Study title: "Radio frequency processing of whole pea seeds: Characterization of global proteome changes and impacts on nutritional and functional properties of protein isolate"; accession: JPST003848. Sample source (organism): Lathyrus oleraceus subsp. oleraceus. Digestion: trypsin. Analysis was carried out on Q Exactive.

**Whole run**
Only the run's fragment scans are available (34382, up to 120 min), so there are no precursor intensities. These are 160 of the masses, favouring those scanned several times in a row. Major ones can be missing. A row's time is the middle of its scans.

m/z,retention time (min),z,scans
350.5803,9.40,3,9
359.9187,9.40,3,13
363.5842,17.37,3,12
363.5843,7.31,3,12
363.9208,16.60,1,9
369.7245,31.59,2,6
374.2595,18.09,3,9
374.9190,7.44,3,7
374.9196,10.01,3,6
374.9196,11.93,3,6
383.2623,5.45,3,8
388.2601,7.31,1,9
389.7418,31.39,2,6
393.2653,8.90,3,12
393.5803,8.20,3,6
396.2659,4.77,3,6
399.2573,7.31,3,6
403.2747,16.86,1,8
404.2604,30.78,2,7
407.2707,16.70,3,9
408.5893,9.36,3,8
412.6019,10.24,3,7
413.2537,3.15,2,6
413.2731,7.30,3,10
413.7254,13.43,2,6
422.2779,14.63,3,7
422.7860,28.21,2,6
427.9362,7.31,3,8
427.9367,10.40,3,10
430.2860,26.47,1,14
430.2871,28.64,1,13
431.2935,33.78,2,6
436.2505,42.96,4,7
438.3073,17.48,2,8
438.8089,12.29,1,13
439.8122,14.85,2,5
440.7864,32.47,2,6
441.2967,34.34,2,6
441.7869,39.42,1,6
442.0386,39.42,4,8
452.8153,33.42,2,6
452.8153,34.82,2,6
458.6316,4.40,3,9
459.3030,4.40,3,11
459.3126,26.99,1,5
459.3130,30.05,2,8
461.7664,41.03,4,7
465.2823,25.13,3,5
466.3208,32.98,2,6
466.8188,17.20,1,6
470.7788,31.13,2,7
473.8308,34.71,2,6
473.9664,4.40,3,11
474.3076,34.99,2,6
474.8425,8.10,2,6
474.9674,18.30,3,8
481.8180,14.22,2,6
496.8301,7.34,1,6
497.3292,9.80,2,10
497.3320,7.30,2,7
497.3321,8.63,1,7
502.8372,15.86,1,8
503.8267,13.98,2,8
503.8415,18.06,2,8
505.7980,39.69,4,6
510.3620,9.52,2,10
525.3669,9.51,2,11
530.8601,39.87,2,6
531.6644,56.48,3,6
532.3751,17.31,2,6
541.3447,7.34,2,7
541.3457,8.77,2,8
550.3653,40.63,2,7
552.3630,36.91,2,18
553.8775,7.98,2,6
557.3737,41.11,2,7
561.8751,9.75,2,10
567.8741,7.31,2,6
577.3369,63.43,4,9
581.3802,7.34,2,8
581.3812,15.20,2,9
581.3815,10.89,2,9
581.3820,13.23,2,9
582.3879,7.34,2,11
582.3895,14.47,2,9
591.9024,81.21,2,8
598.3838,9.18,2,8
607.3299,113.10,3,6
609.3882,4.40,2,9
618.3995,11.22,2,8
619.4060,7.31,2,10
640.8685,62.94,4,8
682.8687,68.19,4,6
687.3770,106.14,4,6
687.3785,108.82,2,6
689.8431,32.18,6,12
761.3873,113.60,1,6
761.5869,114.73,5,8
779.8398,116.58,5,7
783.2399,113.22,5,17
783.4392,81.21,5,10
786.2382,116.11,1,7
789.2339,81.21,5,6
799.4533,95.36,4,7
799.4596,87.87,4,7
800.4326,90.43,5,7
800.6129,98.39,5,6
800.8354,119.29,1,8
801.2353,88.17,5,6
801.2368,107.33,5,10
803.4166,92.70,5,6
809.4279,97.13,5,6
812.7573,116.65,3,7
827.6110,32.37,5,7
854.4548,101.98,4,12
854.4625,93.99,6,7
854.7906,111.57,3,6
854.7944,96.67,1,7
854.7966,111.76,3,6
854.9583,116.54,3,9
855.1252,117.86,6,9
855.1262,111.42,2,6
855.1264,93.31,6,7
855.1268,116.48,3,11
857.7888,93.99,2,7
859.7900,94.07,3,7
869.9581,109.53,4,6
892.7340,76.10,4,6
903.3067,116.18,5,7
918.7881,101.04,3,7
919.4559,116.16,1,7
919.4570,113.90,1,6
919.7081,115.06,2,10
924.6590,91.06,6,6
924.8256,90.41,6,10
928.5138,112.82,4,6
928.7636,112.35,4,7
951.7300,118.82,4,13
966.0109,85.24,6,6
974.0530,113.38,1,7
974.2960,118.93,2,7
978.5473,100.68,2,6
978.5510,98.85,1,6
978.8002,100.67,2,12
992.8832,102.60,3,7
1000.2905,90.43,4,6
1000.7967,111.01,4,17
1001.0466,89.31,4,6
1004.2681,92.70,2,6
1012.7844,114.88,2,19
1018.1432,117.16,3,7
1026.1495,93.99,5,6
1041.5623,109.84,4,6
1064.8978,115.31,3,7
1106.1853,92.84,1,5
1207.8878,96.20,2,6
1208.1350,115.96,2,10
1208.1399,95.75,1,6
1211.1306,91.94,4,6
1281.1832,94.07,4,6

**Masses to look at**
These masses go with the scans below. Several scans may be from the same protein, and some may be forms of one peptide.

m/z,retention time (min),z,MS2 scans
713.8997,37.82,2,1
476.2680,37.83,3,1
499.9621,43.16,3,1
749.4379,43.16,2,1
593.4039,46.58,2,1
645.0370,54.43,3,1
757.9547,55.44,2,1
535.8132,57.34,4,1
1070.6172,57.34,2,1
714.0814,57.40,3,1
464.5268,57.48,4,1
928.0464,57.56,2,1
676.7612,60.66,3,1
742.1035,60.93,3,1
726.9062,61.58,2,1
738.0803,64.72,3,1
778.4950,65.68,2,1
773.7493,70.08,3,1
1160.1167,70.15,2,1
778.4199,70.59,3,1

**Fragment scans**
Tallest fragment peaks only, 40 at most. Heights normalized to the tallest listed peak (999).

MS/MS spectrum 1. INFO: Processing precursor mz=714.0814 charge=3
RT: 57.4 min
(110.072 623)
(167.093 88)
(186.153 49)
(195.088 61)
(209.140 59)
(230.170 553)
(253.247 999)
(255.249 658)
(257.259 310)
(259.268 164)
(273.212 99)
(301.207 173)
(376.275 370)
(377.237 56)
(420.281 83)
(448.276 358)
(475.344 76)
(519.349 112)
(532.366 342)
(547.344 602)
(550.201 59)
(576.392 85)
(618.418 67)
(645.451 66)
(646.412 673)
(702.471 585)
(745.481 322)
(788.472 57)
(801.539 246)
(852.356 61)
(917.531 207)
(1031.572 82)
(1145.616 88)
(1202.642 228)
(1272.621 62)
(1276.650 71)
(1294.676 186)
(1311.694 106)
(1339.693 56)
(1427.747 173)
What each peak is: 376.275 -> y1, 475.344 -> y2, 532.366 -> y3, 645.451 -> y4, 702.471 -> y5, 801.539 -> y6, 301.207 -> b1, 448.276 -> b2, 547.344 -> b3, 646.412 -> b4, 745.481 -> b5, 917.531 -> b7, 1031.572 -> b8, 1145.616 -> b9, 1202.642 -> b10, 1339.693 -> b11, 273.212 -> a1, 420.281 -> a2, 519.349 -> a3, 618.418 -> a4, 1311.694 -> a11, 167.093 -> internal GH-CO, 195.088 -> internal GH, 110.072 -> immonium H, 230.170 -> whole tag
Interpretation: (tmt)-AFVVVGDNNGHVGLGVK(tmt), 99%
Protein: Small ribosomal subunit protein uS5 (KIW84_061277, A0A9D4W535)

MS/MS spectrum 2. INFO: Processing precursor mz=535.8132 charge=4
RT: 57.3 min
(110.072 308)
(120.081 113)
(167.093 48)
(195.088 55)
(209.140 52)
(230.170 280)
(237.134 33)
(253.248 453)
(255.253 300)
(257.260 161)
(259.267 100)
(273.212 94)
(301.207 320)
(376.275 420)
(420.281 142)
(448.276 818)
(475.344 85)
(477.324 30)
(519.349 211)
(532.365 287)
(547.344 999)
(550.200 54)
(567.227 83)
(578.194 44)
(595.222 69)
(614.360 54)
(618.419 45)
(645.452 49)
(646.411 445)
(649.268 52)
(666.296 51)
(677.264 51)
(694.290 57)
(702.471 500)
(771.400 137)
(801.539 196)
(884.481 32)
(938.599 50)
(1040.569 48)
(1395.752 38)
Same neutral mass as scan 1, at another charge and at about the same time. Recurring here: that scan's b3, b4, y1, y2, y3, y4, y5 and y6.
What each peak is: 376.275 -> y1, 475.344 -> y2, 532.365 -> y3, 645.452 -> y4, 702.471 -> y5, 801.539 -> y6, 938.599 -> y7, 1395.752 -> y12, 301.207 -> b1, 448.276 -> b2, 547.344 -> b3, 646.411 -> b4, 273.212 -> a1, 420.281 -> a2, 519.349 -> a3, 618.419 -> a4, 167.093 -> internal GH-CO, 195.088 -> internal GH, 209.140 -> internal HV-CO, 237.134 -> internal HV, 110.072 -> immonium H, 120.081 -> immonium F, 230.170 -> whole tag
Interpretation: (tmt)-AFVVVGDNNGHVGLGVK(tmt), 99%
Protein: Small ribosomal subunit protein uS5 (KIW84_061277, A0A9D4W535)

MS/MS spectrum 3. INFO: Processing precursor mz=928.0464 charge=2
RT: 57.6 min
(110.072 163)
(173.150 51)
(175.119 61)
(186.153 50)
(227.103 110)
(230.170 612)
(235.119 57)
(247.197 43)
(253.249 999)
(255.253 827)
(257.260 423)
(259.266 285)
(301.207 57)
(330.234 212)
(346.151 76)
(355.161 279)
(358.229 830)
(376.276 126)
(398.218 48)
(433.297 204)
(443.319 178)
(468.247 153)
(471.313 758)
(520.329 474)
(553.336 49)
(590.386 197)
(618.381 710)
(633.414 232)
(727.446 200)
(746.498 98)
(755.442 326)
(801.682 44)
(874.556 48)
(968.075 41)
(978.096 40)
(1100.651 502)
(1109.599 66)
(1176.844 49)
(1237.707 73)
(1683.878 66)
What each peak is: 376.276 -> y1, 433.297 -> y2, 520.329 -> y3, 633.414 -> y4, 746.498 -> y5, 874.556 -> y6, 1100.651 -> y8, 1237.707 -> y9, 358.229 -> b1, 471.313 -> b2, 618.381 -> b3, 755.442 -> b4, 1109.599 -> b7, 330.234 -> a1, 443.319 -> a2, 590.386 -> a3, 727.446 -> a4, 227.103 -> internal PE, 235.119 -> internal HP, 355.161 -> internal PEQ, 398.218 -> internal LFH, 468.247 -> internal PEQL, 110.072 -> immonium H, 230.170 -> whole tag
Interpretation: (tmt)-QLFHPEQLISGK(tmt), 99%
Protein: Tubulin alpha-1 chain (TUBA1, P46259)

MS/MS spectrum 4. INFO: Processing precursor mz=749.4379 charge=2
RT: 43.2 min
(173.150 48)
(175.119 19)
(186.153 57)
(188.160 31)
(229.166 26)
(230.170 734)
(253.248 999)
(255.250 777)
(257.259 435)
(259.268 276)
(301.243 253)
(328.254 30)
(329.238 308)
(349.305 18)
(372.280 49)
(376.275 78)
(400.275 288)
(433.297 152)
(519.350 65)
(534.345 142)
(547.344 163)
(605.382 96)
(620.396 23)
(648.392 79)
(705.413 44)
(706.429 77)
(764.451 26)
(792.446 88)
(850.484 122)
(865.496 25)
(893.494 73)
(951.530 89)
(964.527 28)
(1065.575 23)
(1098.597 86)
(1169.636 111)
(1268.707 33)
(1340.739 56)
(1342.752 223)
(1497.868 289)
What each peak is: 376.275 -> y1, 433.297 -> y2, 534.345 -> y3, 605.382 -> y4, 706.429 -> y5, 850.484 -> y7, 951.530 -> y8, 1098.597 -> y9, 1169.636 -> y10, 329.238 -> b1, 400.275 -> b2, 547.344 -> b3, 648.392 -> b4, 705.413 -> b5, 792.446 -> b6, 893.494 -> b7, 964.527 -> b8, 1065.575 -> b9, 301.243 -> a1, 372.280 -> a2, 519.350 -> a3, 620.396 -> a4, 764.451 -> a6, 865.496 -> a7, 1497.868 -> p, 230.170 -> whole tag
Interpretation: (tmt)-VAFTGSTATGK(tmt), 99%
Protein: aldehyde dehydrogenase (NAD(+)) (KIW84_043710, A0A9D5APG0)

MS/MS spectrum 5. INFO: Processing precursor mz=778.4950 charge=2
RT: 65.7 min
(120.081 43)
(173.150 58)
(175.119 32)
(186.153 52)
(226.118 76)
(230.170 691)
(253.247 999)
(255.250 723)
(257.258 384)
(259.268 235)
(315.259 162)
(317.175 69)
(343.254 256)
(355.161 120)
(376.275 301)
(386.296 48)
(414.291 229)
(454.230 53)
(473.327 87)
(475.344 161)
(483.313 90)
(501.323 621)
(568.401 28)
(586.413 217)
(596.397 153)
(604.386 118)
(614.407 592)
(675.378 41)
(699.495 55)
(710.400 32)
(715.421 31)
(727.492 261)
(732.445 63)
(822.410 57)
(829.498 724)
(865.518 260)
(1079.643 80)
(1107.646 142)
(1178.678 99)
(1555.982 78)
What each peak is: 376.275 -> y1, 475.344 -> y2, 604.386 -> y3, 732.445 -> y4, 829.498 -> y5, 343.254 -> b1, 414.291 -> b2, 501.323 -> b3, 614.407 -> b4, 727.492 -> b5, 715.421 -> y4-NH3, 483.313 -> b3-H2O, 596.397 -> b4-H2O, 315.259 -> a1, 386.296 -> a2, 473.327 -> a3, 586.413 -> a4, 699.495 -> a5, 1555.982 -> p, 226.118 -> internal PQ, 355.161 -> internal PQE, 454.230 -> internal PQEV, 230.170 -> whole tag
Interpretation: (tmt)-LASLIPQEVK(tmt), 99%
Protein: 60S ribosomal protein L27a-3 (KIW84_053421, A0A9D4WSY8)

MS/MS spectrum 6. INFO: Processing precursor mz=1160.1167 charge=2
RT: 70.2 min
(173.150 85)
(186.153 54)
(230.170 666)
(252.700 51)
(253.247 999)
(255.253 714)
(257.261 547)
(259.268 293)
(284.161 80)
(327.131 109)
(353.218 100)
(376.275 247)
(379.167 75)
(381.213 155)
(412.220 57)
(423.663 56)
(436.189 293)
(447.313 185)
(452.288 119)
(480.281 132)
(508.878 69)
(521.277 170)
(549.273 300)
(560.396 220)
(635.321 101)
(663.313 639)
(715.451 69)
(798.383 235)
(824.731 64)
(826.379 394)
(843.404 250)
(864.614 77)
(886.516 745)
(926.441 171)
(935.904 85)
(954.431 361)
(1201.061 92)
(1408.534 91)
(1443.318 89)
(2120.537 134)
What each peak is: 376.275 -> y1, 447.313 -> y2, 560.396 -> y3, 886.516 -> y7, 379.167 -> b1, 436.189 -> b2, 549.273 -> b3, 663.313 -> b4, 826.379 -> b5, 954.431 -> b6, 521.277 -> a3, 635.321 -> a4, 798.383 -> a5, 926.441 -> a6, 284.161 -> internal PSV, 327.131 -> internal PGGD, 353.218 -> internal VVPG, 381.213 -> internal PPSV, 480.281 -> internal PPSVV, 230.170 -> whole tag
Interpretation: [+229.1629]-C[+45.9877]GINYQPPSVVPGGDLAK[+229.1629], 90%
Protein: a variant or close relative of Tubulin alpha-1 chain (TUBA1, P46259)

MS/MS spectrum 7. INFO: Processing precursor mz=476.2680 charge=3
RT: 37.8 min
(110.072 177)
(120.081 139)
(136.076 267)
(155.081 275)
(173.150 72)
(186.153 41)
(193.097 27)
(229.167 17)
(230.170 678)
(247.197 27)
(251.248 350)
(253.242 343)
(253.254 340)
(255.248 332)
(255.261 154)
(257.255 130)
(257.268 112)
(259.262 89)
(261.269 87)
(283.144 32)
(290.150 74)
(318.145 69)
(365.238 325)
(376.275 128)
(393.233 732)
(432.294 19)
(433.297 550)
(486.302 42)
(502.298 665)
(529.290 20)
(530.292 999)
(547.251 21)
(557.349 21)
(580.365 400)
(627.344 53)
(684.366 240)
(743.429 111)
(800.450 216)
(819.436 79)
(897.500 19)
What each peak is: 376.275 -> y1, 433.297 -> y2, 580.365 -> y3, 743.429 -> y4, 800.450 -> y5, 897.500 -> y6, 393.233 -> b1, 530.292 -> b2, 627.344 -> b3, 684.366 -> b4, 365.238 -> a1, 502.298 -> a2, 155.081 -> internal PG, 318.145 -> internal PGY, 110.072 -> immonium H, 120.081 -> immonium F, 136.076 -> immonium Y, 230.170 -> whole tag
Interpretation: (tmt)-YHPGYFGK(tmt), 99%
Protein: 60S ribosomal protein L27a-3 (KIW84_053421, A0A9D4WSY8)

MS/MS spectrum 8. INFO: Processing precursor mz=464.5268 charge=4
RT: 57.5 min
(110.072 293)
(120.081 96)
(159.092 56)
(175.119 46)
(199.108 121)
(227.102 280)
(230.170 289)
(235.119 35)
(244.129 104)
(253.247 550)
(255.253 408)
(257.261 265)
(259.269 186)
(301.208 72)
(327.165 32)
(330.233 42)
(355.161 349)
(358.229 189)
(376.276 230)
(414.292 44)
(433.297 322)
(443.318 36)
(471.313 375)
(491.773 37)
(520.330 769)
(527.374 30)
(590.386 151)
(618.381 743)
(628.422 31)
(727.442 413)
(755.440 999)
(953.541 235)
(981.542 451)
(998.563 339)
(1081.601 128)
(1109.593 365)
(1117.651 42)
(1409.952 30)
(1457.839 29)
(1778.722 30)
Same neutral mass as scan 3, in a different charge state and at about the same time. Recurring here: that scan's b1, b2, b3, b4, b7, y1, y2 and y3.
What each peak is: 376.276 -> y1, 433.297 -> y2, 520.330 -> y3, 358.229 -> b1, 471.313 -> b2, 618.381 -> b3, 755.440 -> b4, 981.542 -> b6, 1109.593 -> b7, 330.233 -> a1, 443.318 -> a2, 590.386 -> a3, 727.442 -> a4, 953.541 -> a6, 1081.601 -> a7, 199.108 -> internal PE-CO, 227.102 -> internal PE, 235.119 -> internal HP, 355.161 -> internal PEQ, 110.072 -> immonium H, 120.081 -> immonium F, 230.170 -> whole tag
Interpretation: (tmt)-QLFHPEQLISGK(tmt), 99%
Protein: Tubulin alpha-1 chain (TUBA1, P46259)

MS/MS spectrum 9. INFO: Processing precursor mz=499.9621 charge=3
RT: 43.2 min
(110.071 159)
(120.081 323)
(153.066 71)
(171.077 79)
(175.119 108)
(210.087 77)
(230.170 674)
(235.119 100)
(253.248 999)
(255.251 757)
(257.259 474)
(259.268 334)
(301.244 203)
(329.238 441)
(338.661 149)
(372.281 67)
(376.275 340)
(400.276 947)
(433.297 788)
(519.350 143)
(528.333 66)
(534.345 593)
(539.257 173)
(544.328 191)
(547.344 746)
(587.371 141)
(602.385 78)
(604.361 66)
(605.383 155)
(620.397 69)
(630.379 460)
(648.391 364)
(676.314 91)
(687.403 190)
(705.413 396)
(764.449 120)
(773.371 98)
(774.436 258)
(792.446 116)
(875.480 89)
Same neutral mass as scan 4, at another charge and at about the same time. Shared peaks include that scan's b3, b4, b5, b6, y1, y2, y3 and y4.
What each peak is: 376.275 -> y1, 433.297 -> y2, 534.345 -> y3, 605.383 -> y4, 329.238 -> b1, 400.276 -> b2, 547.344 -> b3, 648.391 -> b4, 705.413 -> b5, 792.446 -> b6, 587.371 -> y4-H2O, 630.379 -> b4-H2O, 687.403 -> b5-H2O, 774.436 -> b6-H2O, 875.480 -> b7-H2O, 301.244 -> a1, 372.281 -> a2, 519.350 -> a3, 620.397 -> a4, 764.449 -> a6, 120.081 -> immonium F, 230.170 -> whole tag
Interpretation: (tmt)-VAFTGSTATGK(tmt), 99%
Protein: aldehyde dehydrogenase (NAD(+)) (KIW84_043710, A0A9D5APG0)

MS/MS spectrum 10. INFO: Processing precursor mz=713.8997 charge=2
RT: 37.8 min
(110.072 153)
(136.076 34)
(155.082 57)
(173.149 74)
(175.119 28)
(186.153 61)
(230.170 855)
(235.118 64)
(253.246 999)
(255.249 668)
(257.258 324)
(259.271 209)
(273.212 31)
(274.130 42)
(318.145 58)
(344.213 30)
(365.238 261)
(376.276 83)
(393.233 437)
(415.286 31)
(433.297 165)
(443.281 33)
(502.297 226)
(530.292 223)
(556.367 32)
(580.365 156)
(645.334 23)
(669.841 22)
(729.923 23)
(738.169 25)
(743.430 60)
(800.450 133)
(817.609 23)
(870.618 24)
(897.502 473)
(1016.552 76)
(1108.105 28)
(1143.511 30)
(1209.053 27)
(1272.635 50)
The same neutral mass as scan 7, at another charge and at about the same time. The peaks in common include that scan's b1, b2, y1, y2, y3, y4, y5 and y6.
What each peak is: 376.276 -> y1, 433.297 -> y2, 580.365 -> y3, 743.430 -> y4, 800.450 -> y5, 897.502 -> y6, 393.233 -> b1, 530.292 -> b2, 415.286 -> y2-H2O, 365.238 -> a1, 502.297 -> a2, 318.145 -> internal PGY, 110.072 -> immonium H, 136.076 -> immonium Y, 230.170 -> whole tag
Interpretation: (tmt)-YHPGYFGK(tmt), 99%
Protein: 60S ribosomal protein L27a-3 (KIW84_053421, A0A9D4WSY8)

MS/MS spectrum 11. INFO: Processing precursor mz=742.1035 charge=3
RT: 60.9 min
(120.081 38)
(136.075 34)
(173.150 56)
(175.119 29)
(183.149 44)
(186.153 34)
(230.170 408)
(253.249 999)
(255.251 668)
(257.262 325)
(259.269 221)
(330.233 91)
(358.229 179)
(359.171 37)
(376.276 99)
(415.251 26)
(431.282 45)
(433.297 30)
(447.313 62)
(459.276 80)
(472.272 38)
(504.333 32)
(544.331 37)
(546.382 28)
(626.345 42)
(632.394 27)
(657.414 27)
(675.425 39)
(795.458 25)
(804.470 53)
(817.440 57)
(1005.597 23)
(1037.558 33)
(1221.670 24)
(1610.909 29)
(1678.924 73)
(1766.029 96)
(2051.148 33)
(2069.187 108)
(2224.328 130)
What each peak is: 376.276 -> y1, 447.313 -> y2, 546.382 -> y3, 675.425 -> y4, 804.470 -> y5, 1766.029 -> y11, 358.229 -> b1, 459.276 -> b2, 817.440 -> b5, 1678.924 -> b10, 657.414 -> y4-H2O, 330.233 -> a1, 431.282 -> a2, 359.171 -> internal PFN, 120.081 -> immonium F, 230.170 -> whole tag
Interpretation: (tmt)-QTPFNVFK(tmt)EEVAK(tmt), 99%
Protein: ubiquitinyl hydrolase 1 (KIW84_020771, A0A9D4Y5Y5)

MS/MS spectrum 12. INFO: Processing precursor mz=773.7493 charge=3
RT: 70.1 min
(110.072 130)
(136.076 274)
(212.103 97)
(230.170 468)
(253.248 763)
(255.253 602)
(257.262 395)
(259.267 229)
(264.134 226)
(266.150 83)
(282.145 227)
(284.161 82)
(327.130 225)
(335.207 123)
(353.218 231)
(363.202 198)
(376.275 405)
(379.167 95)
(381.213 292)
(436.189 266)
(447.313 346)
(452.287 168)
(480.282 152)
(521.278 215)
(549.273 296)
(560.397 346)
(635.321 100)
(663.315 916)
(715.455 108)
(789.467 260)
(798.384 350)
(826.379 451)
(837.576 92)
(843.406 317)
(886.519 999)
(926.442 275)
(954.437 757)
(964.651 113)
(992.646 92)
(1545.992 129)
Same neutral mass as scan 6, at another charge and at about the same time. Shared peaks include that scan's b3, b4, b5, b6, y1, y2, y3 and y7.
What each peak is: 376.275 -> y1, 447.313 -> y2, 560.397 -> y3, 789.467 -> y6, 886.519 -> y7, 379.167 -> b1, 436.189 -> b2, 549.273 -> b3, 663.315 -> b4, 826.379 -> b5, 954.437 -> b6, 521.278 -> a3, 635.321 -> a4, 798.384 -> a5, 926.442 -> a6, 212.103 -> internal PGG, 264.134 -> internal PPS-H2O, 266.150 -> internal PSV-H2O, 282.145 -> internal PPS, 284.161 -> internal PSV, 327.130 -> internal PGGD, 353.218 -> internal VVPG, 381.213 -> internal PPSV, 480.282 -> internal PPSVV, 136.076 -> immonium Y, 230.170 -> whole tag
Interpretation: [+229.1629]-C[+45.9877]GINYQPPSVVPGGDLAK[+229.1629], 90%
Protein: a variant or close relative of Tubulin alpha-1 chain (TUBA1, P46259)

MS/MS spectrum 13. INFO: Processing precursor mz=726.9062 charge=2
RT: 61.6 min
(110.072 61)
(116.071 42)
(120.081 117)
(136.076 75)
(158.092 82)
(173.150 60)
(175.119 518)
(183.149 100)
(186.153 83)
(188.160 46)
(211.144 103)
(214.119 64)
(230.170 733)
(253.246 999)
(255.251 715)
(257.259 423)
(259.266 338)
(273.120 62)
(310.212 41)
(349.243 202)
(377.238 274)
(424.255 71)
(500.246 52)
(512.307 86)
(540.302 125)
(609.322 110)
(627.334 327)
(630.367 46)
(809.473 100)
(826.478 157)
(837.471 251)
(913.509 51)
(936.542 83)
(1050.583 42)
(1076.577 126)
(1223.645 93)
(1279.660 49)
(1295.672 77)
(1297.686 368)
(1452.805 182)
What each peak is: 175.119 -> y1, 826.478 -> y7, 913.509 -> y8, 1076.577 -> y9, 377.238 -> b1, 540.302 -> b2, 627.334 -> b3, 837.471 -> b5, 936.542 -> b6, 1050.583 -> b7, 158.092 -> y1-NH3, 273.120 -> y2-NH3, 500.246 -> y4-NH3, 609.322 -> b3-H2O, 349.243 -> a1, 512.307 -> a2, 809.473 -> a5, 1452.805 -> p, 310.212 -> internal PIV, 424.255 -> internal PIVN, 120.081 -> immonium F, 136.076 -> immonium Y, 230.170 -> whole tag
Interpretation: (tmt)-FYSPIVNIDR, 99%
Protein: 60S ribosomal protein L27a-3 (KIW84_053421, A0A9D4WSY8)

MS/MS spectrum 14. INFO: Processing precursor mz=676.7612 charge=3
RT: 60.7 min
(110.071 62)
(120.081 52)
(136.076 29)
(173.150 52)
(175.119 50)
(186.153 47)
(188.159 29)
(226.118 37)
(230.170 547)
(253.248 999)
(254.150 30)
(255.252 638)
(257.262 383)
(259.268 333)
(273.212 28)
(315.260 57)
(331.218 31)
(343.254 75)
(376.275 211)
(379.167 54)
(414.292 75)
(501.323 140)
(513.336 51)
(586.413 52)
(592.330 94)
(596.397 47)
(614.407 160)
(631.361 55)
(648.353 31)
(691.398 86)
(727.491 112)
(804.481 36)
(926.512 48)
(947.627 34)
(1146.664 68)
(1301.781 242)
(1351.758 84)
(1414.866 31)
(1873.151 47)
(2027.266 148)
Relative to scan 5, the neutral mass is about 472.29 Da heavier. Shared peaks include scan 5's b1, b2, b3, b4, b5 and y1. Shifted by that mass: that scan's y2 to 947.627 (y4 here), y5 to 1301.781 (y7 here).
What each peak is: 376.275 -> y1, 947.627 -> y4, 1301.781 -> y7, 1414.866 -> y8, 343.254 -> b1, 414.292 -> b2, 501.323 -> b3, 614.407 -> b4, 727.491 -> b5, 596.397 -> b4-H2O, 315.260 -> a1, 586.413 -> a4, 926.512 -> internal PQEVK(tmt)D, 230.170 -> whole tag
Interpretation: (tmt)-LASLIPQEVK(tmt)DK(tmt), 99%
Protein: 60S ribosomal protein L27a-3 (KIW84_053421, A0A9D4WSY8)

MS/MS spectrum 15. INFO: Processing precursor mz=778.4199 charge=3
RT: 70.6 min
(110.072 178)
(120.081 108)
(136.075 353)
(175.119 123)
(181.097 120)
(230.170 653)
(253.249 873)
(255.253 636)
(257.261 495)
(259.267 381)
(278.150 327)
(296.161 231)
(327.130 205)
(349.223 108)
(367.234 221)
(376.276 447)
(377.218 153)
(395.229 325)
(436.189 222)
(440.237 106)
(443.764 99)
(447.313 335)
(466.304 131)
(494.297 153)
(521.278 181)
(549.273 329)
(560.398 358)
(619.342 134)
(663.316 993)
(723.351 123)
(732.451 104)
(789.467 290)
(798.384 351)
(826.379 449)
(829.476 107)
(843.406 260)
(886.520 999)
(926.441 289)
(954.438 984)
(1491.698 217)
What each peak is: 376.276 -> y1, 447.313 -> y2, 560.398 -> y3, 732.451 -> y5, 789.467 -> y6, 886.520 -> y7, 443.764 -> y7 2+, 436.189 -> b2, 549.273 -> b3, 663.316 -> b4, 826.379 -> b5, 954.438 -> b6, 521.278 -> a3, 798.384 -> a5, 926.441 -> a6, 278.150 -> internal PPT-H2O, 296.161 -> internal PPT, 327.130 -> internal PGGD, 395.229 -> internal PPTV, 494.297 -> internal PPTVV, 136.075 -> immonium Y, 230.170 -> whole tag
Interpretation: [+229.1629]-C[+45.9877]GINYQPPTVVPGGDLAK[+229.1629], 90%
Protein: Tubulin alpha-1 chain (TUBA1, P46259)

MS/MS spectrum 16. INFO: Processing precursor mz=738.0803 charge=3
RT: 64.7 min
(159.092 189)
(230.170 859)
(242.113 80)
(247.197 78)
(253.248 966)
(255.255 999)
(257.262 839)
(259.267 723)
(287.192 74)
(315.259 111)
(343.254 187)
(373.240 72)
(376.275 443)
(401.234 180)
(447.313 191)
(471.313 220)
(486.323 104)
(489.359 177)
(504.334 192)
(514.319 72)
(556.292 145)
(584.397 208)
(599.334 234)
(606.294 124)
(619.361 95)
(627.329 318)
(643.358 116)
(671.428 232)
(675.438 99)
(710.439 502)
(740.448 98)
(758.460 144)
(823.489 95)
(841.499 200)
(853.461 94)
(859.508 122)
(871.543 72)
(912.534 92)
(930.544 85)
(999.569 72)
What each peak is: 376.275 -> y1, 504.334 -> y2, 619.361 -> y3, 853.461 -> y5, 343.254 -> b1, 471.313 -> b2, 584.397 -> b3, 671.428 -> b4, 758.460 -> b5, 859.508 -> b6, 930.544 -> b7, 486.323 -> y2-H2O, 740.448 -> b5-H2O, 841.499 -> b6-H2O, 912.534 -> b7-H2O, 999.569 -> b8-H2O, 315.259 -> a1, 230.170 -> whole tag
Interpretation: (tmt)-LQLSSTASATVASFDQK(tmt), 99%
Protein: RRM domain-containing protein (KIW84_024009, A0A9D4YEH8)

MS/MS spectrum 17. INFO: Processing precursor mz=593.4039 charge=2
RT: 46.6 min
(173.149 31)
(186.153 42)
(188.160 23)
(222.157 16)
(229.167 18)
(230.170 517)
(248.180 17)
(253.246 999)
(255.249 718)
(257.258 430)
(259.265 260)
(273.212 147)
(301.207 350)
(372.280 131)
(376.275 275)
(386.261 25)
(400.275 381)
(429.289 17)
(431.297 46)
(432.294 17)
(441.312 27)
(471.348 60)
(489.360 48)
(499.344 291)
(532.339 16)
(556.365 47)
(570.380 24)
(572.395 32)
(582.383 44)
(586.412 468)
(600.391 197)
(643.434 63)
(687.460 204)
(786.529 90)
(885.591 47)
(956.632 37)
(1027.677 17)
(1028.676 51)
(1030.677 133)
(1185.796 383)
What each peak is: 376.275 -> y1, 489.360 -> y2, 586.412 -> y3, 687.460 -> y4, 786.529 -> y5, 885.591 -> y6, 301.207 -> b1, 400.275 -> b2, 499.344 -> b3, 600.391 -> b4, 582.383 -> b4-H2O, 273.212 -> a1, 372.280 -> a2, 471.348 -> a3, 572.395 -> a4, 1185.796 -> p, 230.170 -> whole tag
Interpretation: (tmt)-AVVTPLK(tmt), 99%
Protein: aldehyde dehydrogenase (NAD(+)) (KIW84_043710, A0A9D5APG0)

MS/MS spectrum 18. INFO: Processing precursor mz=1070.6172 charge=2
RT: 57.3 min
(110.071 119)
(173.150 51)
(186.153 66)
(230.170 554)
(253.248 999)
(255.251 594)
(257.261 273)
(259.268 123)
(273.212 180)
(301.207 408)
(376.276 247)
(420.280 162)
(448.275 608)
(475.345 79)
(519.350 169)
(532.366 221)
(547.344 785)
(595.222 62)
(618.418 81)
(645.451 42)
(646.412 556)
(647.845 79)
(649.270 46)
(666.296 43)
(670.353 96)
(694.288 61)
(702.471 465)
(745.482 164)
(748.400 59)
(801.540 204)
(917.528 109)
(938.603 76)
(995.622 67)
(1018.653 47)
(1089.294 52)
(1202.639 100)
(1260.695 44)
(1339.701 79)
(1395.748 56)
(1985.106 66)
Same neutral mass as scan 1, in a different charge state and at about the same time. The peaks in common include scan 1's b10, b11, y1, y2, y3, y4, y5 and y6.
What each peak is: 376.276 -> y1, 475.345 -> y2, 532.366 -> y3, 645.451 -> y4, 702.471 -> y5, 801.540 -> y6, 938.603 -> y7, 995.622 -> y8, 1395.748 -> y12, 301.207 -> b1, 448.275 -> b2, 547.344 -> b3, 646.412 -> b4, 745.482 -> b5, 917.528 -> b7, 1202.639 -> b10, 1339.701 -> b11, 670.353 -> b11 2+, 748.400 -> b13 2+, 273.212 -> a1, 420.280 -> a2, 519.350 -> a3, 618.418 -> a4, 110.071 -> immonium H, 230.170 -> whole tag
Interpretation: (tmt)-AFVVVGDNNGHVGLGVK(tmt), 99%
Protein: Small ribosomal subunit protein uS5 (KIW84_061277, A0A9D4W535)

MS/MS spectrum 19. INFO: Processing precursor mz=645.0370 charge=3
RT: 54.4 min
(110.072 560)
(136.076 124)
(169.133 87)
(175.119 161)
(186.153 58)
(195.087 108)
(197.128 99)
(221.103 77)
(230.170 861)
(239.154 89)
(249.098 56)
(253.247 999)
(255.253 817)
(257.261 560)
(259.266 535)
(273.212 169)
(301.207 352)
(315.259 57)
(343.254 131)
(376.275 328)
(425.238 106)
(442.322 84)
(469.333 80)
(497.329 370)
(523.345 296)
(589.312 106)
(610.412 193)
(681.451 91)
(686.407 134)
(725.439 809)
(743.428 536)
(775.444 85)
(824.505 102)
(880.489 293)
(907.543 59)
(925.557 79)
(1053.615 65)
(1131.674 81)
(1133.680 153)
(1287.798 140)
What each peak is: 376.275 -> y1, 523.345 -> y2, 686.407 -> y3, 743.428 -> y4, 880.489 -> y5, 301.207 -> b1, 497.329 -> b3, 610.412 -> b4, 725.439 -> b5, 824.505 -> b6, 925.557 -> b7, 1053.615 -> b8, 907.543 -> b7-H2O, 273.212 -> a1, 469.333 -> a3, 169.133 -> internal PV-CO, 195.087 -> internal HG, 197.128 -> internal PV, 425.238 -> internal PVID, 110.072 -> immonium H, 136.076 -> immonium Y, 230.170 -> whole tag
Interpretation: (tmt)-APVIDVTQHGYFK(tmt), 99%
Protein: 60S ribosomal protein L27a-3 (KIW84_053421, A0A9D4WSY8)

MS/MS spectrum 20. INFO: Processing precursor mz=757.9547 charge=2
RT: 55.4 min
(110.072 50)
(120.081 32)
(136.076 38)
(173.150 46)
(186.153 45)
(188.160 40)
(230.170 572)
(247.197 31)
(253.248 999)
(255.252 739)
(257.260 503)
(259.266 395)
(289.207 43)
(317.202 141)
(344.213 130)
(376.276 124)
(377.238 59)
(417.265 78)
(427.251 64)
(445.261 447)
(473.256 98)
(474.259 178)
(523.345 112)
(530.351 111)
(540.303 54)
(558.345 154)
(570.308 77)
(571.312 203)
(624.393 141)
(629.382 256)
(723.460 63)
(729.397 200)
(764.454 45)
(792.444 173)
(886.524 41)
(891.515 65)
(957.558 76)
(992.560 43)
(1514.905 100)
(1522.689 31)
What each peak is: 376.276 -> y1, 523.345 -> y2, 624.393 -> y3, 723.460 -> y4, 886.524 -> y5, 957.558 -> y6, 317.202 -> b1, 445.261 -> b2, 558.345 -> b3, 629.382 -> b4, 792.444 -> b5, 891.515 -> b6, 992.560 -> b7, 427.251 -> b2-H2O, 289.207 -> a1, 417.265 -> a2, 530.351 -> a3, 764.454 -> a5, 1514.905 -> p, 120.081 -> immonium F, 136.076 -> immonium Y, 230.170 -> whole tag
Interpretation: (tmt)-SQIAYVTFK(tmt), 99%
Protein: RRM domain-containing protein (KIW84_024009, A0A9D4YEH8)

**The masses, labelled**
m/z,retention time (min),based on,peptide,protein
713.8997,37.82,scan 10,(tmt)-YHPGYFGK(tmt),60S ribosomal protein L27a-3 (A0A9D4WSY8)
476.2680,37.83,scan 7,(tmt)-YHPGYFGK(tmt),60S ribosomal protein L27a-3 (A0A9D4WSY8)
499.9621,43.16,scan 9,(tmt)-VAFTGSTATGK(tmt),aldehyde dehydrogenase (NAD(+)) (A0A9D5APG0)
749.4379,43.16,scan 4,(tmt)-VAFTGSTATGK(tmt),aldehyde dehydrogenase (NAD(+)) (A0A9D5APG0)
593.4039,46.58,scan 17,(tmt)-AVVTPLK(tmt),aldehyde dehydrogenase (NAD(+)) (A0A9D5APG0)
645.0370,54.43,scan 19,(tmt)-APVIDVTQHGYFK(tmt),60S ribosomal protein L27a-3 (A0A9D4WSY8)
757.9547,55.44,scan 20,(tmt)-SQIAYVTFK(tmt),RRM domain-containing protein (A0A9D4YEH8)
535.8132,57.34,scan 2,(tmt)-AFVVVGDNNGHVGLGVK(tmt),Small ribosomal subunit protein uS5 (A0A9D4W535)
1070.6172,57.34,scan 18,(tmt)-AFVVVGDNNGHVGLGVK(tmt),Small ribosomal subunit protein uS5 (A0A9D4W535)
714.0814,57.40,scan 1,(tmt)-AFVVVGDNNGHVGLGVK(tmt),Small ribosomal subunit protein uS5 (A0A9D4W535)
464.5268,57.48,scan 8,(tmt)-QLFHPEQLISGK(tmt),TUBA1
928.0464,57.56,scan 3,(tmt)-QLFHPEQLISGK(tmt),TUBA1
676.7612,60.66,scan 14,(tmt)-LASLIPQEVK(tmt)DK(tmt),60S ribosomal protein L27a-3 (A0A9D4WSY8)
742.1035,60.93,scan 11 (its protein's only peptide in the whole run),(tmt)-QTPFNVFK(tmt)EEVAK(tmt),ubiquitinyl hydrolase 1 (A0A9D4Y5Y5) (rests on one peptide)
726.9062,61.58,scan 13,(tmt)-FYSPIVNIDR,60S ribosomal protein L27a-3 (A0A9D4WSY8)
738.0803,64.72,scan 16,(tmt)-LQLSSTASATVASFDQK(tmt),RRM domain-containing protein (A0A9D4YEH8)
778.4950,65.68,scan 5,(tmt)-LASLIPQEVK(tmt),60S ribosomal protein L27a-3 (A0A9D4WSY8)
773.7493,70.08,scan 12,[+229.1629]-C[+45.9877]GINYQPPSVVPGGDLAK[+229.1629],a variant or close relative of TUBA1
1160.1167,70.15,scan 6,[+229.1629]-C[+45.9877]GINYQPPSVVPGGDLAK[+229.1629],a variant or close relative of TUBA1
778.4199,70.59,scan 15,[+229.1629]-C[+45.9877]GINYQPPTVVPGGDLAK[+229.1629],TUBA1

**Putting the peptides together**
- Scans 3, 6, 8, 12 and 15: 3 peptides of Tubulin alpha-1 chain (TUBA1, P46259) or of its close relatives.
- Scans 4, 9 and 17: 2 peptides of aldehyde dehydrogenase (NAD(+)) (KIW84_043710, A0A9D5APG0). These scans cover residues 281-291 and 530-536 of its 541 residues.
- Scans 5, 7, 10, 13, 14 and 19: 5 peptides of 60S ribosomal protein L27a-3 (KIW84_053421, A0A9D4WSY8). These scans cover residues 59-66, 79-100 and 107-119 of its 158 residues.
- Scans 16 and 20: 2 peptides of RRM domain-containing protein (KIW84_024009, A0A9D4YEH8). These scans cover residues 56-64 and 149-165 of its 296 residues.